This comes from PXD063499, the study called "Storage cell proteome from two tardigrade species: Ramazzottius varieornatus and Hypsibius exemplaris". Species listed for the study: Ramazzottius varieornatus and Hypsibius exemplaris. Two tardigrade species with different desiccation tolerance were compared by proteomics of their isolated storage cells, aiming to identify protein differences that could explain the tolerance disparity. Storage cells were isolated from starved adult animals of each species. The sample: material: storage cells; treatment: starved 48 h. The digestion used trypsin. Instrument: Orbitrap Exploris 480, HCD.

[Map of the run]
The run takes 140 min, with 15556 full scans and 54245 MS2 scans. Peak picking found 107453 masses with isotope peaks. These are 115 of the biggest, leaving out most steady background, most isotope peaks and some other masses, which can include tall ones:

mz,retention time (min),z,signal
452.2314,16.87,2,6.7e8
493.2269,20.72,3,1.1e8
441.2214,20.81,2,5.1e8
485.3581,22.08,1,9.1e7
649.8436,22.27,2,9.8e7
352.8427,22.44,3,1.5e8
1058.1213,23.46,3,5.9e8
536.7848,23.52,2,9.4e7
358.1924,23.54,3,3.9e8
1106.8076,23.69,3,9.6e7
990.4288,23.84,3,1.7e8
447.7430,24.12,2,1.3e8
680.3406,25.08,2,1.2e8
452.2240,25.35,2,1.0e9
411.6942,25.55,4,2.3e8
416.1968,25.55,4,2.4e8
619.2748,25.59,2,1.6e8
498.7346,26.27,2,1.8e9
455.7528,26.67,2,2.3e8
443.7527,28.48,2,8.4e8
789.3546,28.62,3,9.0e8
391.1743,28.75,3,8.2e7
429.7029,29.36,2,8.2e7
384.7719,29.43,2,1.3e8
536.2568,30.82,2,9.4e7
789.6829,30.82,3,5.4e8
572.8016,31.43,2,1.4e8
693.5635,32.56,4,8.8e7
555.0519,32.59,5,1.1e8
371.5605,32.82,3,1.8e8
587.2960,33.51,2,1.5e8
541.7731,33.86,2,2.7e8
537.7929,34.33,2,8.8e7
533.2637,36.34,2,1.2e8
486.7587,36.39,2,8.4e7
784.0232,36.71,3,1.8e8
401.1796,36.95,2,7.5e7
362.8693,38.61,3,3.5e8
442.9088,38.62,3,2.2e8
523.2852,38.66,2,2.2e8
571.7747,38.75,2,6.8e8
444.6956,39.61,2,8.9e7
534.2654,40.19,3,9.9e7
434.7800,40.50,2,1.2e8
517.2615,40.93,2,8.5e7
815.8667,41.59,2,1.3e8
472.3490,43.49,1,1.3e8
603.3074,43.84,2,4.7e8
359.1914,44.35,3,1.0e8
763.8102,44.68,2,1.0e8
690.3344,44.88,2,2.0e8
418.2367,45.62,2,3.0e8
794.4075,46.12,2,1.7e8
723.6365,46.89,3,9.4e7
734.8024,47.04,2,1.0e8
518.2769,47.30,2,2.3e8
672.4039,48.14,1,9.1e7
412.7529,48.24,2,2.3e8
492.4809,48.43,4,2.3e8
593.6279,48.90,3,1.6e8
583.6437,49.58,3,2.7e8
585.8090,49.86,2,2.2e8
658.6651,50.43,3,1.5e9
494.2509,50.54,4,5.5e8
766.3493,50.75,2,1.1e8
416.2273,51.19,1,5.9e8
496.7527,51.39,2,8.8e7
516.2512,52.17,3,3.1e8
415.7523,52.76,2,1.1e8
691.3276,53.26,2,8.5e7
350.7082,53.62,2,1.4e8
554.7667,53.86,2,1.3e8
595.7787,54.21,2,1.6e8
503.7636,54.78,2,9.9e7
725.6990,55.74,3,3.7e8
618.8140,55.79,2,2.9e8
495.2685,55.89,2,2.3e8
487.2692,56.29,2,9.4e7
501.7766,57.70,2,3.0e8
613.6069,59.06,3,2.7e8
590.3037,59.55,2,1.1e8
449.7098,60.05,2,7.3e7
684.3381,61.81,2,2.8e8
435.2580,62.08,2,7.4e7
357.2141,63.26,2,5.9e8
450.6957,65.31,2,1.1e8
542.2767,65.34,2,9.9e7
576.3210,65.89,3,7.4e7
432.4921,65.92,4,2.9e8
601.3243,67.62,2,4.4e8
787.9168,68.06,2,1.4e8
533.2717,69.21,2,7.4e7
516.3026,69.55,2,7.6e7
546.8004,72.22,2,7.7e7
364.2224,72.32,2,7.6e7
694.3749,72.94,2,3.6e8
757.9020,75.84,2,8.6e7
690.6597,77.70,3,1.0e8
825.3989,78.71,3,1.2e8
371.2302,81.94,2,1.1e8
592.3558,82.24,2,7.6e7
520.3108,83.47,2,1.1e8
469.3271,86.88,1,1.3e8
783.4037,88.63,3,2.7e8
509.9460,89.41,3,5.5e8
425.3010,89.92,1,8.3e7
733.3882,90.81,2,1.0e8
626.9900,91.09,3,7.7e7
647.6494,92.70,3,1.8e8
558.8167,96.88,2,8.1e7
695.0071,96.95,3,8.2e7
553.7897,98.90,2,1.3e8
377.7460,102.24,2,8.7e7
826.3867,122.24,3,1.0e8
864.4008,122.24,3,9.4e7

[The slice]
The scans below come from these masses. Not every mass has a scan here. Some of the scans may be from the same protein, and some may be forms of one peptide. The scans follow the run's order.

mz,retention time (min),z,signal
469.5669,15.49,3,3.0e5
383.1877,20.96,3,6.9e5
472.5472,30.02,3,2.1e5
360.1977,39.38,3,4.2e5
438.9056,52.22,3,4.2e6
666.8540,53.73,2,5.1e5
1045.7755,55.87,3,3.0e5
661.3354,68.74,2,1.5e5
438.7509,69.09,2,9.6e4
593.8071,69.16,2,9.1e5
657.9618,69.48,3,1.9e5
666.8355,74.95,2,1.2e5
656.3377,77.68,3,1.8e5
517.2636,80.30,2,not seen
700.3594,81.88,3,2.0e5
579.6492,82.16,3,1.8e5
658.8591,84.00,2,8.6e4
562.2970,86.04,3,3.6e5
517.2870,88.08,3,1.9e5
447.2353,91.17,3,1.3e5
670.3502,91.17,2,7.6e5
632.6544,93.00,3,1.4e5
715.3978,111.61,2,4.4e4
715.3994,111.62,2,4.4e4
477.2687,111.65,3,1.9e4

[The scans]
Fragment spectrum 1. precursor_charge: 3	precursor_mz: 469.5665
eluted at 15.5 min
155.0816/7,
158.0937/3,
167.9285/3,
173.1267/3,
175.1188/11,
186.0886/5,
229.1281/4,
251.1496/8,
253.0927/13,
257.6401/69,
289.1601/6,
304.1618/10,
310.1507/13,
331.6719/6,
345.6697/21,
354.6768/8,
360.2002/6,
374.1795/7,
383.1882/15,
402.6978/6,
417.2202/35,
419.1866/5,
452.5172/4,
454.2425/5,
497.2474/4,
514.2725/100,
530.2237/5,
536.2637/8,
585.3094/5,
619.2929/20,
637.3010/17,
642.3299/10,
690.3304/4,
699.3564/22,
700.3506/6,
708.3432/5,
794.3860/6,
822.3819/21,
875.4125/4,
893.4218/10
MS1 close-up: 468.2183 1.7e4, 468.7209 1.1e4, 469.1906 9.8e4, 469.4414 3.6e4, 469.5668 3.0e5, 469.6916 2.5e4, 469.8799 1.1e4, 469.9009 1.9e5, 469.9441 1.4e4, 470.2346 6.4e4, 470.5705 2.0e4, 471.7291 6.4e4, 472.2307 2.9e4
Candidates, best first:
1. LHGGGGGTAGGAPGAGGR (0.99)
Protein: HSP70-11 (RvY_12682-1, A0A1D1VMB6)
Annotated peaks:
  175.12 y1
  289.16 y3
  360.20 y4
  417.22 y5
  514.27 y6
  257.64 y6++
  585.31 y7
  642.33 y8
  699.36 y9
  251.15 b2
  536.26 b7
  637.30 b8
  708.34 b9
  354.68 b9++
  383.19 b10++
  822.38 b11
  893.42 b12
  158.09 y1-NH3
  497.25 y6-NH3
  619.29 b8-H2O
  310.15 b8-H2O++
  690.33 b9-H2O
  345.67 b9-H2O++
  374.18 b10-H2O++
  875.41 b12-H2O
  794.39 a11
  155.08 PG internal
  186.09 AGG internal

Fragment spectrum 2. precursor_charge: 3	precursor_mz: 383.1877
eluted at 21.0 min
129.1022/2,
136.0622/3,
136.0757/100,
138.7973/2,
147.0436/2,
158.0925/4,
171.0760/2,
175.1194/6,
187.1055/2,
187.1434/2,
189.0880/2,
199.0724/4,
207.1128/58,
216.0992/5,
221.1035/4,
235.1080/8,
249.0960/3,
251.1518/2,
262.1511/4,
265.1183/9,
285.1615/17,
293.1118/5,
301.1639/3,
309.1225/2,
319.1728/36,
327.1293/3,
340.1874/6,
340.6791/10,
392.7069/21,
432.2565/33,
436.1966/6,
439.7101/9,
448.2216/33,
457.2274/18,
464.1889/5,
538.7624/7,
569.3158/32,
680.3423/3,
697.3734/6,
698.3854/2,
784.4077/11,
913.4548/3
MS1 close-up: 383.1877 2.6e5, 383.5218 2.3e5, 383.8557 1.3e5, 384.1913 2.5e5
Candidates, best first:
1. AYESQHLGSR (0.99)
Protein: V-type proton ATPase subunit G (RvY_10436-1, A0A1D1VCR1)
Annotated peaks:
  175.12 y1
  262.15 y2
  319.17 y3
  432.26 y4
  569.32 y5
  285.16 y5++
  697.37 y6
  784.41 y7
  392.71 y7++
  913.45 y8
  457.23 y8++
  538.76 y9++
  235.11 b2
  158.09 y1-NH3
  301.16 y3-H2O
  680.34 y6-NH3
  340.19 y6-H2O++
  340.68 y6-NH3++
  448.22 y8-H2O++
  207.11 a2
  216.10 SQ internal
  251.15 HL internal
  265.12 YE-CO internal
  293.11 YE internal
  136.08 imm(Y)

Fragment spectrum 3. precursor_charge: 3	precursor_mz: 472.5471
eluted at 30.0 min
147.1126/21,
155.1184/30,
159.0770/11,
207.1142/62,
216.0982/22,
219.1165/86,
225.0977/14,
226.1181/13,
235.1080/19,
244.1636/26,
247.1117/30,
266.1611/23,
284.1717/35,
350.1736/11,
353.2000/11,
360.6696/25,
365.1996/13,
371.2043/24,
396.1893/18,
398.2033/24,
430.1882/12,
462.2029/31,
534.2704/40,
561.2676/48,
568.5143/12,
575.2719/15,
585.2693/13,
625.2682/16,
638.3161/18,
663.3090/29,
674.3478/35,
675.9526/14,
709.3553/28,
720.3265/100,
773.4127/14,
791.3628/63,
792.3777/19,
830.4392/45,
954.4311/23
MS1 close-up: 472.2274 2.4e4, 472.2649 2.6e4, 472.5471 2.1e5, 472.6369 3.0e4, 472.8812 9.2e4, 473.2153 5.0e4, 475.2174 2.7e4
Candidates, best first:
1. M[+15.9949]VSGAYAGEYSHK (0.99)
Protein: methylmalonyl-CoA mutase (RvY_18073-1, A0A1D1W532)
Annotated peaks:
  147.11 y1
  284.17 y2
  371.20 y3
  534.27 y4
  663.31 y5
  720.33 y6
  360.67 y6++
  791.36 y7
  396.19 y7++
  954.43 y8
  585.27 y11++
  247.11 b2
  462.20 b5
  625.27 b6
  266.16 y2-H2O
  398.20 b5-CH4SO
  561.27 b6-CH4SO
  219.12 a2
  207.11 AY-CO internal
  216.10 SGA internal
  225.10 SH internal
  235.11 AY internal

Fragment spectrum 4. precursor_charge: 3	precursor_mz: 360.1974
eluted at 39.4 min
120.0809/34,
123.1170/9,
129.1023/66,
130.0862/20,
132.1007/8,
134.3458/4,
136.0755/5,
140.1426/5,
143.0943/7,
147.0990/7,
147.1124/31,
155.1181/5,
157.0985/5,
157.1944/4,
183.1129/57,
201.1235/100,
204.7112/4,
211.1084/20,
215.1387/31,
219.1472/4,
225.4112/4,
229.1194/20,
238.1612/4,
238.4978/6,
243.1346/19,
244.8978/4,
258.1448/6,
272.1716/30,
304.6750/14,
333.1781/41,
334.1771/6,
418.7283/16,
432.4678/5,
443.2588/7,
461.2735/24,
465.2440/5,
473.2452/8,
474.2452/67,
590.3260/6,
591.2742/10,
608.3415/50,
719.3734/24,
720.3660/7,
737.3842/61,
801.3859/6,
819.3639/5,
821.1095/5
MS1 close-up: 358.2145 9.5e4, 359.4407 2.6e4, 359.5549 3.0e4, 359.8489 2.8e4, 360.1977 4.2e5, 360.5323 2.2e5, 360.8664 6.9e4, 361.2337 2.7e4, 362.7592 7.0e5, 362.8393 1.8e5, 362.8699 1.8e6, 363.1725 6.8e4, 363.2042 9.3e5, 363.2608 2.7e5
Candidates, best first:
1. IEVEFKGEK (0.99)
Protein: HSP70-11 (RvY_12682-1, A0A1D1VMB6)
Annotated peaks:
  147.11 y1
  333.18 y3
  461.27 y4
  608.34 y5
  304.68 y5++
  737.38 y6
  418.73 y7++
  243.13 b2
  129.10 y1-H2O
  130.09 y1-NH3
  258.14 y2-H2O
  443.26 y4-H2O
  590.33 y5-H2O
  719.37 y6-H2O
  474.25 y8-H2O++
  215.14 a2
  201.12 EV-CO internal
  211.11 EV-H2O internal
  229.12 EV internal
  120.08 imm(F)

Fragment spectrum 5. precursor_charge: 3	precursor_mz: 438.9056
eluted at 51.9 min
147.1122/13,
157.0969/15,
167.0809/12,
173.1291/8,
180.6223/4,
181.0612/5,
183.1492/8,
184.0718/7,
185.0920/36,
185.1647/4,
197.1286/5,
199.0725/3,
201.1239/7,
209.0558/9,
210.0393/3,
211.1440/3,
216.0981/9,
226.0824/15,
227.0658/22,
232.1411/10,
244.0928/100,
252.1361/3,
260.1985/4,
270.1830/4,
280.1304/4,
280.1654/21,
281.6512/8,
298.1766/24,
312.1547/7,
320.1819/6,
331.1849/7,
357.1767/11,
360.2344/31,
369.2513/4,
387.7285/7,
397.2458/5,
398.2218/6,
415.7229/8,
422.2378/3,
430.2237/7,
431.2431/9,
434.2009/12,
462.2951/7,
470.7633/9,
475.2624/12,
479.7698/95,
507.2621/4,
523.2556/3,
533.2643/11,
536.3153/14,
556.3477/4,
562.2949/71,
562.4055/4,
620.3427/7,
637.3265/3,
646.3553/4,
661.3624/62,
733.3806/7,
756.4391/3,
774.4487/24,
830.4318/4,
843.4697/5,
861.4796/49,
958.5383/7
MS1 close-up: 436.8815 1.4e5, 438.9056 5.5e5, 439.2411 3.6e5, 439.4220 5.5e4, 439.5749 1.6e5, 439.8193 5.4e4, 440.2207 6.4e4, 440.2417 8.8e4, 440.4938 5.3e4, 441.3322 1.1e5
Candidates, best first:
1. DQLPSIVSDGRK (0.99)
Protein: Uncharacterized protein (RvY_04262-1, A0A1D1UR27)
Annotated peaks:
  147.11 y1
  360.23 y3
  180.62 y3++
  475.26 y4
  562.29 y5
  281.65 y5++
  661.36 y6
  331.18 y6++
  774.45 y7
  387.73 y7++
  861.48 y8
  431.24 y8++
  958.54 y9
  479.77 y9++
  320.18 y9+++
  536.32 y10++
  244.09 b2
  357.18 b3
  756.44 y7-H2O
  843.47 y8-H2O
  422.24 y8-H2O++
  470.76 y9-H2O++
  226.08 b2-H2O
  227.07 b2-NH3
  523.26 b5-H2O
  216.10 a2
  157.10 PS-CO internal
  167.08 PS-H2O internal
  173.13 SI-CO internal
  183.15 LP-CO internal
  185.09 PS internal
  201.12 SI internal
  211.14 LP internal
  280.17 LPS-H2O internal
  298.18 LPS internal
  397.25 PSIV internal

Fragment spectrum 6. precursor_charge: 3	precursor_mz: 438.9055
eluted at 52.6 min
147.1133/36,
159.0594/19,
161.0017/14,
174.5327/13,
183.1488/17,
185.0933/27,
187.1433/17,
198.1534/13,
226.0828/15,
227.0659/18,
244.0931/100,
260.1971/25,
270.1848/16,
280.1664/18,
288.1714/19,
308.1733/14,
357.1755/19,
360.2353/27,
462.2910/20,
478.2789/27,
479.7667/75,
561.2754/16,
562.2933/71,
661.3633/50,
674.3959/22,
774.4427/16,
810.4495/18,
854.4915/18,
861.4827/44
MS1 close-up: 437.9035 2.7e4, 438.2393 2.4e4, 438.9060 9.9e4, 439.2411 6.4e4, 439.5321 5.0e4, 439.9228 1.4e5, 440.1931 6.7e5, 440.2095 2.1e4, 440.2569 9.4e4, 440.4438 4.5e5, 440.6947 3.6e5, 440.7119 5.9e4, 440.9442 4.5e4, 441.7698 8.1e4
The same precursor as scan 5. The peaks in common include scan 5's b3, y1, y3, y5, y6, y7, y8 and y9++.
Candidates, best first:
1. DQLPSIVSDGRK (0.99)
Protein: Uncharacterized protein (RvY_04262-1, A0A1D1UR27)
Annotated peaks:
  147.11 y1
  360.24 y3
  562.29 y5
  661.36 y6
  774.44 y7
  861.48 y8
  479.77 y9++
  244.09 b2
  357.18 b3
  226.08 b2-H2O
  227.07 b2-NH3
  185.09 PS internal

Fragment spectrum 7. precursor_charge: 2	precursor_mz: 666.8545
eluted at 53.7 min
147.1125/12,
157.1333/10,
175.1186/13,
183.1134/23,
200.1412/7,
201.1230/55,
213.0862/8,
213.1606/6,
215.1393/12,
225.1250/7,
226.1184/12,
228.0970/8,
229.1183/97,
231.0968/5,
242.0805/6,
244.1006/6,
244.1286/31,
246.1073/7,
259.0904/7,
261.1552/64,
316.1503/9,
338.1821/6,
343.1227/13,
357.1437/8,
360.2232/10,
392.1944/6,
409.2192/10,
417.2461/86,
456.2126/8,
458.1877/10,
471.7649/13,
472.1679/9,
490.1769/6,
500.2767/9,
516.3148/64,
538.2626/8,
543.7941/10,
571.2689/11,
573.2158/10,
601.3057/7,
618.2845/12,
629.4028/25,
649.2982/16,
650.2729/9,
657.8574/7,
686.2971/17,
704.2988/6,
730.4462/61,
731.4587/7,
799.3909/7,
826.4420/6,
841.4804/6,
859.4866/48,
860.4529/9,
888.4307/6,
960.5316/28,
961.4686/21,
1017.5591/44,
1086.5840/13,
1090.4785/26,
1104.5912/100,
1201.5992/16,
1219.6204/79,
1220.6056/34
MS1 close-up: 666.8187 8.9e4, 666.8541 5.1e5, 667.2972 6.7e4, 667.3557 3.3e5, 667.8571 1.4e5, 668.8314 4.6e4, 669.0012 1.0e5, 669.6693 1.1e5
Candidates, best first:
1. IDSGTETIVGVNK (0.99)
Protein: methylmalonyl-CoA mutase (RvY_18073-1, A0A1D1W532)
Annotated peaks:
  147.11 y1
  261.16 y2
  360.22 y3
  417.25 y4
  516.31 y5
  629.40 y6
  730.45 y7
  859.49 y8
  960.53 y9
  1017.56 y10
  1104.59 y11
  1219.62 y12
  229.12 b2
  316.15 b3
  244.13 y2-NH3
  841.48 y8-H2O
  471.76 y9-H2O++
  500.28 y10-H2O++
  1086.58 y11-H2O
  543.79 y11-H2O++
  1201.60 y12-H2O
  601.31 y12-H2O++
  456.21 b5-H2O
  686.30 b7-H2O
  799.39 b8-H2O
  201.12 a2
  657.86 prec-H2O++
  213.09 TE-H2O internal
  213.16 IV internal
  215.14 TI internal
  228.10 SGT-H2O internal
  231.10 TE internal
  246.11 SGT internal

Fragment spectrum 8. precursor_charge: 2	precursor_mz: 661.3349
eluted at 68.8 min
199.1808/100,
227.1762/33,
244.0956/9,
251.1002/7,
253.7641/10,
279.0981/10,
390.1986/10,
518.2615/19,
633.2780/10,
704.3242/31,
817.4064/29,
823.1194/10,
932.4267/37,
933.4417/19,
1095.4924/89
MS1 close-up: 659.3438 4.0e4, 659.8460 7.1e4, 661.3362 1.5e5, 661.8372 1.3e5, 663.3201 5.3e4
Candidates, best first:
1. LIYDLADQGGEK (0.99)
Protein: histidine--tRNA ligase (RvY_16912, A0A1D1W4D8)
Annotated peaks:
  390.20 y4
  518.26 y5
  633.28 y6
  704.32 y7
  817.41 y8
  932.43 y9
  1095.49 y10
  227.18 b2
  199.18 a2
  279.10 YD internal

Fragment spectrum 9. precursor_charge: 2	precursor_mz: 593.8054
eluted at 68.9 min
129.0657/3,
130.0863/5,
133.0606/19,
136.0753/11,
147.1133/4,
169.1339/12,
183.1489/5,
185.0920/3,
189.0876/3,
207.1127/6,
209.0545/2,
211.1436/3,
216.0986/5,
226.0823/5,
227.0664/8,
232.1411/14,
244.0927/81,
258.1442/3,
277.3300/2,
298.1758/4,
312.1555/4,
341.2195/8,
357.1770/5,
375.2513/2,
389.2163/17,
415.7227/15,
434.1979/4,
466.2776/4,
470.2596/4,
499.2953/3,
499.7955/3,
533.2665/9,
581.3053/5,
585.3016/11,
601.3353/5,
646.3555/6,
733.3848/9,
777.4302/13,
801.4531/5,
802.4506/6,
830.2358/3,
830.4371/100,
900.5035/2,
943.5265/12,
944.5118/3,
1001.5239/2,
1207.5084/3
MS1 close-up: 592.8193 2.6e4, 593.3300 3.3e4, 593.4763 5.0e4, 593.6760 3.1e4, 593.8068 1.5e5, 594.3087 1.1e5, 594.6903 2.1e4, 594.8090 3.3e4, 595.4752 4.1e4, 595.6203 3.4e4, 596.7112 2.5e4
Against scan 6, this peptide measures about 128.10 Da lighter. The peaks in common include that scan's b2 and b3. Moved by the same mass: that scan's y3 to 232.14 (y2 here), y5 to 434.20 (y4 here), y6 to 533.27 (y5 here), y7 to 646.36 (y6 here), y8 to 733.38 (y7 here).
Candidates, best first:
1. DQLPSIVSDGR (0.99)
Protein: Uncharacterized protein (RvY_04262-1, A0A1D1UR27)
Annotated peaks:
  232.14 y2
  434.20 y4
  533.27 y5
  646.36 y6
  733.38 y7
  830.44 y8
  415.72 y8++
  943.53 y9
  244.09 b2
  357.18 b3
  226.08 b2-H2O
  227.07 b2-NH3
  216.10 a2
  183.15 LP-CO internal
  185.09 PS internal
  211.14 LP internal
  298.18 LPS internal

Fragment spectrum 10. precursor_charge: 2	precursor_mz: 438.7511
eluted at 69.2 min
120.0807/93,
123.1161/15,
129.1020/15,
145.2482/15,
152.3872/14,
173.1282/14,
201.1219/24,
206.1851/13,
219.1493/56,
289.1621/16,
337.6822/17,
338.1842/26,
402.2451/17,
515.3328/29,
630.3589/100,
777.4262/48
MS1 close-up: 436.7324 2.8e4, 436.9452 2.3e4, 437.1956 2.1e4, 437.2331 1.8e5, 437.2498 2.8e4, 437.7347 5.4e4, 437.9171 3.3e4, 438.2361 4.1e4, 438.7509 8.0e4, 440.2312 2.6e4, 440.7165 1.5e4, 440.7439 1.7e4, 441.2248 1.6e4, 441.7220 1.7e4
Candidates, best first:
1. VFDIINR (0.50)
2. VFDLLNR (0.50)
Protein: Tubulin gamma chain (RvY_14597-1, A0A1D1VZ48)
Annotated peaks (top candidate):
  289.16 y2
  402.25 y3
  515.33 y4
  630.36 y5
  777.43 y6
  219.15 a2
  120.08 imm(F)

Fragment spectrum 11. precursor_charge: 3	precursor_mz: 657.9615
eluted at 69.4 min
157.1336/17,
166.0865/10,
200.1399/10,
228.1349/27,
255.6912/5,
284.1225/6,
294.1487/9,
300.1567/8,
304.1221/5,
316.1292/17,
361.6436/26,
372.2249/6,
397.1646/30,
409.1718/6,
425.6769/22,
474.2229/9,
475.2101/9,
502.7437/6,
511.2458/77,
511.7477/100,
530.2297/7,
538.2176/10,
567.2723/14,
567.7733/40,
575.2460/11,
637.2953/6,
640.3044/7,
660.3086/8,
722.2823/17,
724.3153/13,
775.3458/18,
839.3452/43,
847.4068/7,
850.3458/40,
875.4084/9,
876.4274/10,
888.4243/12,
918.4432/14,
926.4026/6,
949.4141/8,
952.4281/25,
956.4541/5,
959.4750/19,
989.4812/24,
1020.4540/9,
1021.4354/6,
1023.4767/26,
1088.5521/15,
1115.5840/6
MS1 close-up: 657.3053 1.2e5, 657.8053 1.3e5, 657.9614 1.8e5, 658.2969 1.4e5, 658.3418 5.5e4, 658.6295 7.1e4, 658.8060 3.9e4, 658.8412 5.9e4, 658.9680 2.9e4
Candidates, best first:
1. VMGDVGM[+31.9898]AGVAIDSVEDM[+15.9949]K (0.60)
2. VM[+31.9898]GDVGMAGVAIDSVEDM[+15.9949]K (0.25)
3. something else (0.15)
Protein: methylmalonyl-CoA mutase (RvY_18073-1, A0A1D1W532)
Annotated peaks (top candidate):
  294.15 y2
  409.17 y3
  538.22 y4
  637.30 y5
  724.32 y6
  839.35 y7
  952.43 y8
  1023.48 y9
  722.28 b7
  850.35 b9
  949.41 b10
  1020.45 b11
  474.22 y4-CH4SO
  775.35 y7-CH4SO
  959.48 y9-CH4SO
  228.13 AGV internal
  300.16 AID internal

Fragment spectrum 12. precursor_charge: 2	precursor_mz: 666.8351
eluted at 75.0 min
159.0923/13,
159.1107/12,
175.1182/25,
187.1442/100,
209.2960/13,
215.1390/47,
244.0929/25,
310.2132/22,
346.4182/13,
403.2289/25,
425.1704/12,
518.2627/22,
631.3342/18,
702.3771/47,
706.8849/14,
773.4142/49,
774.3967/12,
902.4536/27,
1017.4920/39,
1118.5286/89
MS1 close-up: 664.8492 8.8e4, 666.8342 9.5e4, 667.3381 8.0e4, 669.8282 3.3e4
Candidates, best first:
1. TLTDEAALDLDR (0.99)
Protein: histone acetyltransferase (RvY_07672-1, A0A1D1V310)
Annotated peaks:
  175.12 y1
  403.23 y3
  518.26 y4
  631.33 y5
  702.38 y6
  773.41 y7
  902.45 y8
  1017.49 y9
  1118.53 y10
  215.14 b2
  187.14 a2

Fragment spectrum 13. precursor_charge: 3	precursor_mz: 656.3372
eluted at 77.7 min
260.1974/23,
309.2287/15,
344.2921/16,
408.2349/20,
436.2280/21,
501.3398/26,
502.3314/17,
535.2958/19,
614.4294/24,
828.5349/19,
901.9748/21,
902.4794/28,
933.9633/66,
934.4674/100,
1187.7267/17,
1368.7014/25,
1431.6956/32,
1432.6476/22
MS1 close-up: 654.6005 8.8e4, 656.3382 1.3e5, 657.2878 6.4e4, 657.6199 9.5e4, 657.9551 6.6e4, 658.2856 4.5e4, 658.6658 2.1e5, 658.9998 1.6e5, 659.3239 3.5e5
Candidates, best first:
1. VGLQHPM[+15.9949]DDEDVIQIIK via the M+1 peak (0.85)
2. VGLQHP[+15.9949]MDDEDVIQIIK via the M+1 peak (0.05)
Protein: OBG-type G domain-containing protein (RvY_18538-1, A0A1D1WBC9)
Annotated peaks (top candidate):
  260.20 y2
  501.34 y4
  614.43 y5
  828.53 y7
  1431.70 y12
  933.96 y16++
  535.30 b5
  436.23 GLQH internal
  934.47 y16++ iso1

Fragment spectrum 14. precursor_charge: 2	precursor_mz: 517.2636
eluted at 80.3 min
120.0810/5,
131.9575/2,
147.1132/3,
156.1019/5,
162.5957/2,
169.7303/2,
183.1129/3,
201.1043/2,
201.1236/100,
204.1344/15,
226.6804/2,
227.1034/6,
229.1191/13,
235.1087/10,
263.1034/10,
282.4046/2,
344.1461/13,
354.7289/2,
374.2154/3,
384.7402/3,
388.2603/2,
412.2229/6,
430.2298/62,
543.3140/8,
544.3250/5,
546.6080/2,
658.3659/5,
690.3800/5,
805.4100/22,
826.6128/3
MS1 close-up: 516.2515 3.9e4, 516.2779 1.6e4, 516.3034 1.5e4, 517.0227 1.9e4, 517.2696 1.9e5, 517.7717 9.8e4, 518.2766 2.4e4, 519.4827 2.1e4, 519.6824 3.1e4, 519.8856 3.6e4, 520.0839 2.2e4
Candidates, best first:
1. DIDFIPEGK (0.99)
Protein: Inosine-5'-monophosphate dehydrogenase (RvY_04640-1, A0A1D1UYZ8)
Annotated peaks:
  147.11 y1
  204.13 y2
  430.23 y4
  543.31 y5
  690.38 y6
  805.41 y7
  229.12 b2
  344.15 b3
  412.22 y4-H2O
  201.12 a2
  227.10 PE internal
  235.11 DF-CO internal
  263.10 DF internal
  120.08 imm(F)

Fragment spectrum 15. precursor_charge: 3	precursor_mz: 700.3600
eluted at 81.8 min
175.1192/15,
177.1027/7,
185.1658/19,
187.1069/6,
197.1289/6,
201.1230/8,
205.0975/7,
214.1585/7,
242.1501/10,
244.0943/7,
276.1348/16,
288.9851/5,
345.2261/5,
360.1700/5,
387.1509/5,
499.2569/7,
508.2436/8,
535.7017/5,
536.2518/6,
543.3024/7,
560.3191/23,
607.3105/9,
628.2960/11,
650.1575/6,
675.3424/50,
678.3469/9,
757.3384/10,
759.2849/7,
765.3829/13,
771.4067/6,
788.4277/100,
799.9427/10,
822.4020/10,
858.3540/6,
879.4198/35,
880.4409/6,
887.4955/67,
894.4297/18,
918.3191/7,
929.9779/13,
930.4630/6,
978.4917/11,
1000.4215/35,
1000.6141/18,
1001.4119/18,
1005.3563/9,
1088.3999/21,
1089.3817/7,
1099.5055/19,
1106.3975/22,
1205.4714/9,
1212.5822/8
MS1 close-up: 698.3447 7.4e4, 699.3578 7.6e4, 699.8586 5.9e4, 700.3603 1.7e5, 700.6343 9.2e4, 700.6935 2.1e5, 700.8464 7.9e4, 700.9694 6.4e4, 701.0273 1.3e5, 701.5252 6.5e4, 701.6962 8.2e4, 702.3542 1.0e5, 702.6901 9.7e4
Candidates, best first:
1. LQQEEEQDVLVIDNTAVR (0.99)
Protein: methylmalonyl-CoA mutase (RvY_18073-1, A0A1D1W532)
Annotated peaks:
  175.12 y1
  345.23 y3
  560.32 y5
  675.34 y6
  788.43 y7
  887.50 y8
  242.15 b2
  499.26 b4
  628.30 b5
  757.34 b6
  1000.42 b8
  1099.51 b9
  1212.58 b10
  771.41 y7-NH3
  214.16 a2
  244.09 QD internal
  387.15 QEE internal

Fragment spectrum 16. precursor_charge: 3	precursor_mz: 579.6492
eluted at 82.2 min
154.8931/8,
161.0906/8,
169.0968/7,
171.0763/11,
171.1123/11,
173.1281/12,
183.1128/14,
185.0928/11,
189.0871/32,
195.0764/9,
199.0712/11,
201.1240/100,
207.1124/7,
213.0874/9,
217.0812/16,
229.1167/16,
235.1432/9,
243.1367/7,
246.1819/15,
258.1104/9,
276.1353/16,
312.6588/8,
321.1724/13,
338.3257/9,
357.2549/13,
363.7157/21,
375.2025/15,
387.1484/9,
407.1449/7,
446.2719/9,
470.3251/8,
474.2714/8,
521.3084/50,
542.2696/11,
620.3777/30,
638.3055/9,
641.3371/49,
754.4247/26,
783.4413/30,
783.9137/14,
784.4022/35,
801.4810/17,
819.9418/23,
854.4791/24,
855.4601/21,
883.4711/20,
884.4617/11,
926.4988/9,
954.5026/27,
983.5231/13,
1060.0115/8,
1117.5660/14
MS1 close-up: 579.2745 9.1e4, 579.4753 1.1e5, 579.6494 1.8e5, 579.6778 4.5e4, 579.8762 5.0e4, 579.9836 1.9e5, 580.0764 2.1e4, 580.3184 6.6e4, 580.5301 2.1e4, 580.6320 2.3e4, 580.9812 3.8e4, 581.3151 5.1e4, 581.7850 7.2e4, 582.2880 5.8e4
Candidates, best first:
1. VAARNELEAYVFQVK (0.99)
Protein: HSP70-11 (RvY_12682-1, A0A1D1VMB6)
Annotated peaks:
  246.18 y2
  521.31 y4
  620.38 y5
  783.44 y6
  854.48 y7
  983.52 y8
  783.91 y13++
  171.11 b2
  641.34 b6
  321.17 b6++
  754.42 b7
  883.47 b8
  954.50 b9
  1117.57 b10
  312.66 b6-NH3++
  375.20 VFQ internal
  474.27 VFQV internal

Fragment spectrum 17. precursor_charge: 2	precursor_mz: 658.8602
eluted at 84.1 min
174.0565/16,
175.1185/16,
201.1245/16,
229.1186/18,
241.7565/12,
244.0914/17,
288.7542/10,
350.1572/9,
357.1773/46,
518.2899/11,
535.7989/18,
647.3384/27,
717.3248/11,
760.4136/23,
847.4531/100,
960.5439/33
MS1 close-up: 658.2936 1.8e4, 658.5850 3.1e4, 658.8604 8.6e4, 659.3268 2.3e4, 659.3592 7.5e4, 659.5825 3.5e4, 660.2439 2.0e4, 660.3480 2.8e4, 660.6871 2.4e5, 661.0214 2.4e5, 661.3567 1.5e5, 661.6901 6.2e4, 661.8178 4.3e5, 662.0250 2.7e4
Candidates, best first:
1. IDQISLEEITR (0.90)
Protein: OBG-type G domain-containing protein (RvY_18538-1, A0A1D1WBC9)
Annotated peaks:
  175.12 y1
  518.29 y4
  647.34 y5
  760.41 y6
  847.45 y7
  960.54 y8
  229.12 b2
  357.18 b3
  535.80 y9-H2O++
  201.12 a2
  244.09 DQ internal

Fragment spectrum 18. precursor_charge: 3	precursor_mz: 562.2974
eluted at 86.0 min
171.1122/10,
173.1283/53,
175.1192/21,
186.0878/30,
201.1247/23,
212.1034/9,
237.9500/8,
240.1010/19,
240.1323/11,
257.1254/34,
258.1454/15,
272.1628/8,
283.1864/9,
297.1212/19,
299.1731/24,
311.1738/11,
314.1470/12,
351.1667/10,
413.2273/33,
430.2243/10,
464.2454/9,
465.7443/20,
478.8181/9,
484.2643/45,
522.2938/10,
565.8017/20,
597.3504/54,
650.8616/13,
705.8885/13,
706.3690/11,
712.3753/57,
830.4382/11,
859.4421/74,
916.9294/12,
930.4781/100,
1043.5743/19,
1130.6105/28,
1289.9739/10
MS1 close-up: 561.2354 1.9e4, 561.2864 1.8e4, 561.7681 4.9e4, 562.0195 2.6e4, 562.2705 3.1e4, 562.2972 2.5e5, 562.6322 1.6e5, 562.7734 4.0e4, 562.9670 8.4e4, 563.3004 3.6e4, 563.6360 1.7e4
Candidates, best first:
1. AGQQGLSIAFDLATHR (0.99)
Protein: methylmalonyl-CoA mutase (RvY_18073-1, A0A1D1W532)
Annotated peaks:
  175.12 y1
  413.23 y3
  484.26 y4
  597.35 y5
  299.17 y5++
  712.38 y6
  859.44 y7
  430.22 y7++
  930.48 y8
  465.74 y8++
  1043.57 y9
  522.29 y9++
  1130.61 y10
  565.80 y10++
  650.86 y12++
  257.13 b3
  705.89 y13-H2O++
  706.37 y13-NH3++
  240.10 b3-NH3
  171.11 GL internal
  173.13 LS-CO internal
  186.09 GQ internal
  201.12 LS internal
  258.15 GLS internal
  272.16 SIA internal
  314.15 GQQ internal

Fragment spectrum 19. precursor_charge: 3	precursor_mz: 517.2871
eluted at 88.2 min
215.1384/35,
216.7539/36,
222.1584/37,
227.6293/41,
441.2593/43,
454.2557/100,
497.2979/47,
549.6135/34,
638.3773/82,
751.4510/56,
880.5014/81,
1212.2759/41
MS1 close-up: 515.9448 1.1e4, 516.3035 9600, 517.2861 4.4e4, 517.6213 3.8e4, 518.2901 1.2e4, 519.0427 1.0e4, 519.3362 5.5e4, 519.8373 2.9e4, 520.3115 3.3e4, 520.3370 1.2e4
Candidates, best first:
1. SGQGNLLELAIHAAR (0.90)
Protein: methylmalonyl-CoA mutase (RvY_18073-1, A0A1D1W532)
Annotated peaks:
  454.26 y4
  227.63 y4++
  638.38 y6
  751.45 y7
  880.50 y8
  497.30 y9++

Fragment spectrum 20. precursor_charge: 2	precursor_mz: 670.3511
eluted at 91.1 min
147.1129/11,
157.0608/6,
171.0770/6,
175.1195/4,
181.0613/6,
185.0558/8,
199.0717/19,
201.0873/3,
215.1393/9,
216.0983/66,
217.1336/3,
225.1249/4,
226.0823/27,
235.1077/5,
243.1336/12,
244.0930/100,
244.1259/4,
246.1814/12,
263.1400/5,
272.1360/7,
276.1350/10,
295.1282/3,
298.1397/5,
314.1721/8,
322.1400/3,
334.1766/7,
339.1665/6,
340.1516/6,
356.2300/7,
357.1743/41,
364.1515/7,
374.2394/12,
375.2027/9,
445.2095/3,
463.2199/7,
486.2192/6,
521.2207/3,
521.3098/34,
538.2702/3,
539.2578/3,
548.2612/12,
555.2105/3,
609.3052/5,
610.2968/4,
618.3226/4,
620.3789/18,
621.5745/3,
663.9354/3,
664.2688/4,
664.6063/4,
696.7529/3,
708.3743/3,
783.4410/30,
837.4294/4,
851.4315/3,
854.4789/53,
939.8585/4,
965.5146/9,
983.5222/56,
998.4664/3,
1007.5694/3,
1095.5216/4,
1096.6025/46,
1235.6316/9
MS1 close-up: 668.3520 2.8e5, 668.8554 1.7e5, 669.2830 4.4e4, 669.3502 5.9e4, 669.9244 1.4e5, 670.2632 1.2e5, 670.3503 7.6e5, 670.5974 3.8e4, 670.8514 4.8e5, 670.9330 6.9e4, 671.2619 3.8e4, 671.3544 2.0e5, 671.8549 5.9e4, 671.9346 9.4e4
Against scan 16, this peptide measures about 397.24 Da lighter. Shared peaks include that scan's y2, y4, y5, y6, y7 and y8. Shifted by that mass: that scan's b6 to 244.09 (b2 here).
Candidates, best first:
1. NELEAYVFQVK (0.99)
Protein: HSP70-11 (RvY_12682-1, A0A1D1VMB6)
Annotated peaks:
  147.11 y1
  246.18 y2
  374.24 y3
  521.31 y4
  620.38 y5
  783.44 y6
  854.48 y7
  983.52 y8
  1096.60 y9
  244.09 b2
  357.17 b3
  486.22 b4
  356.23 y3-H2O
  965.51 y8-H2O
  226.08 b2-H2O
  339.17 b3-H2O
  340.15 b3-NH3
  216.10 a2
  201.09 EA internal
  215.14 EL-CO internal
  225.12 EL-H2O internal
  235.11 AY internal
  243.13 EL internal
  263.14 YV internal
  276.14 FQ internal
  314.17 LEA internal
  334.18 AYV internal
  364.15 EAY internal
  375.20 VFQ internal
  463.22 EAYV internal
  538.27 YVFQ internal

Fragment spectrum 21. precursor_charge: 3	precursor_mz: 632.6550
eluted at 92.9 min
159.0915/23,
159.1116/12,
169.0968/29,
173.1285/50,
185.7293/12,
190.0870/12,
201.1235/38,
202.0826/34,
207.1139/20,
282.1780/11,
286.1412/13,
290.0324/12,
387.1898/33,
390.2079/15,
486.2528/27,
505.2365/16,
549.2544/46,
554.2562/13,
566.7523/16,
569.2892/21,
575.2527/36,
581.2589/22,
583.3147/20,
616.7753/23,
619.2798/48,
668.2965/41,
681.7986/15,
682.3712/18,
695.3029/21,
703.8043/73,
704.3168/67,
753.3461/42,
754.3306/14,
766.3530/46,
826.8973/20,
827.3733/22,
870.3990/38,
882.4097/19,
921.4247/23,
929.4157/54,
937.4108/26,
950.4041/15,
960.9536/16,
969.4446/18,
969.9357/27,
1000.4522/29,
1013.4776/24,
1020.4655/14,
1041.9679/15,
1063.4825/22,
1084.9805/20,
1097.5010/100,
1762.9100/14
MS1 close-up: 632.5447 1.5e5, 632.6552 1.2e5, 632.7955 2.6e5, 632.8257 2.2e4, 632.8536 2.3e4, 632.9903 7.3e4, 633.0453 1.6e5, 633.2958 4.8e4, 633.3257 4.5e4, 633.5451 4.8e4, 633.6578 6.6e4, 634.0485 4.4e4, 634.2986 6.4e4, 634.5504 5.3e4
Candidates, best first:
1. VTDAVITVPAYFNDSQR (0.99)
Protein: HSP70-11 (RvY_12682-1, A0A1D1VMB6)
Annotated peaks:
  390.21 y3
  505.24 y4
  619.28 y5
  766.35 y6
  929.42 y7
  1000.45 y8
  1097.50 y9
  549.25 y9++
  201.12 b2
  387.19 b4
  486.25 b5
  682.37 b7-H2O
  173.13 a2
  286.14 DAV internal

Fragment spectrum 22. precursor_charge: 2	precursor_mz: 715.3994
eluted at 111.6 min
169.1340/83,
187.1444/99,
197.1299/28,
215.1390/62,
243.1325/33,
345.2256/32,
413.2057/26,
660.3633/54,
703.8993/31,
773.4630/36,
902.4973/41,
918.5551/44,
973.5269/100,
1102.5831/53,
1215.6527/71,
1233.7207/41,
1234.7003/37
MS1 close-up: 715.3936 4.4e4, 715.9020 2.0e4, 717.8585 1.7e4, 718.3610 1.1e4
Candidates, best first:
1. TLLEAELESVGIR (0.99)
Protein: OBG-type G domain-containing protein (RvY_18538-1, A0A1D1WBC9)
Annotated peaks:
  345.23 y3
  660.36 y6
  773.46 y7
  902.50 y8
  973.53 y9
  1102.58 y10
  1215.65 y11
  215.14 b2
  197.13 b2-H2O
  187.14 a2
  243.13 LE internal

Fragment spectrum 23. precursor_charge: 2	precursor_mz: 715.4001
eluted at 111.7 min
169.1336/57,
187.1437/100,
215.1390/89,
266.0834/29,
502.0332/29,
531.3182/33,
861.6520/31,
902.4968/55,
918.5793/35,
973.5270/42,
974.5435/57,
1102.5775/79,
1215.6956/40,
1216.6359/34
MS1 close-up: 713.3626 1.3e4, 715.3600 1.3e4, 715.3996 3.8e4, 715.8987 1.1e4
The same precursor as scan 22 and at about the same time. Recurring here: that scan's b2, y8, y9 and y10.
Candidates, best first:
1. TLLEAELESVGIR (0.90)
Protein: OBG-type G domain-containing protein (RvY_18538-1, A0A1D1WBC9)
Annotated peaks:
  531.32 y5
  902.50 y8
  973.53 y9
  1102.58 y10
  215.14 b2
  187.14 a2

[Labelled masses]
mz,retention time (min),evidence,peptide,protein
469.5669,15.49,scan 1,LHGGGGGTAGGAPGAGGR,HSP70-11 (A0A1D1VMB6)
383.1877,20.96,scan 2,AYESQHLGSR,V-type proton ATPase subunit G (A0A1D1VCR1)
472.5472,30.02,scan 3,M[+15.9949]VSGAYAGEYSHK,methylmalonyl-CoA mutase (A0A1D1W532)
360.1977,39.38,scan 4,IEVEFKGEK,HSP70-11 (A0A1D1VMB6)
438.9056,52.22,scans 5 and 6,DQLPSIVSDGRK,Uncharacterized protein (A0A1D1UR27)
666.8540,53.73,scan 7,IDSGTETIVGVNK,methylmalonyl-CoA mutase (A0A1D1W532)
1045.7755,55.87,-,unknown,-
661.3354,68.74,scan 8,LIYDLADQGGEK,histidine--tRNA ligase (A0A1D1W4D8)
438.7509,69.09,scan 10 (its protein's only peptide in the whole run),VFDIINR (I or L uncertain),Tubulin gamma chain (A0A1D1VZ48) (rests on one peptide)
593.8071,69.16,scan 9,DQLPSIVSDGR,Uncharacterized protein (A0A1D1UR27)
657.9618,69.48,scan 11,VMGDVGM[+31.9898]AGVAIDSVEDM[+15.9949]K (site uncertain),methylmalonyl-CoA mutase (A0A1D1W532)
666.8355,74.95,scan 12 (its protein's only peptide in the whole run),TLTDEAALDLDR,histone acetyltransferase (A0A1D1V310) (rests on one peptide)
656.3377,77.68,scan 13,VGLQHPM[+15.9949]DDEDVIQIIK via the M+1 peak (site uncertain),OBG-type G domain-containing protein (A0A1D1WBC9)
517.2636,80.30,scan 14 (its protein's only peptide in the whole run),DIDFIPEGK,Inosine-5'-monophosphate dehydrogenase (A0A1D1UYZ8) (rests on one peptide)
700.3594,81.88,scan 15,LQQEEEQDVLVIDNTAVR,methylmalonyl-CoA mutase (A0A1D1W532)
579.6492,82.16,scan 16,VAARNELEAYVFQVK,HSP70-11 (A0A1D1VMB6)
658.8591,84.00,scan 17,IDQISLEEITR,OBG-type G domain-containing protein (A0A1D1WBC9)
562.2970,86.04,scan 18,AGQQGLSIAFDLATHR,methylmalonyl-CoA mutase (A0A1D1W532)
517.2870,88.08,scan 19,SGQGNLLELAIHAAR,methylmalonyl-CoA mutase (A0A1D1W532)
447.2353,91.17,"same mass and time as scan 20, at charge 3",NELEAYVFQVK,HSP70-11 (A0A1D1VMB6)
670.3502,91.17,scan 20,NELEAYVFQVK,HSP70-11 (A0A1D1VMB6)
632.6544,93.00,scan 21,VTDAVITVPAYFNDSQR,HSP70-11 (A0A1D1VMB6)
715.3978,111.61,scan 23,TLLEAELESVGIR,OBG-type G domain-containing protein (A0A1D1WBC9)
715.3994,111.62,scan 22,TLLEAELESVGIR,OBG-type G domain-containing protein (A0A1D1WBC9)
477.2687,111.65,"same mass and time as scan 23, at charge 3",TLLEAELESVGIR,OBG-type G domain-containing protein (A0A1D1WBC9)

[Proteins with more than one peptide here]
- Scans 1, 4, 16, 20 and 21: 5 peptides of HSP70-11 (RvY_12682-1, A0A1D1VMB6). These scans cover residues 102-110, 138-154, 536-550 and 608-625 of its 641 residues.
- Scans 3, 7, 11, 15, 18 and 19: 6 peptides of methylmalonyl-CoA mutase (RvY_18073-1, A0A1D1W532). These scans cover residues 129-144, 153-171, 480-492, 495-512, 544-558 and 583-595 of its 756 residues.
- Scans 5, 6 and 9: 2 peptides of Uncharacterized protein (RvY_04262-1, A0A1D1UR27). These scans cover residues 28-39 of its 83 residues.
- Scans 13, 17, 22 and 23: 3 peptides of OBG-type G domain-containing protein (RvY_18538-1, A0A1D1WBC9). These scans cover residues 157-169, 248-258 and 347-363 of its 364 residues.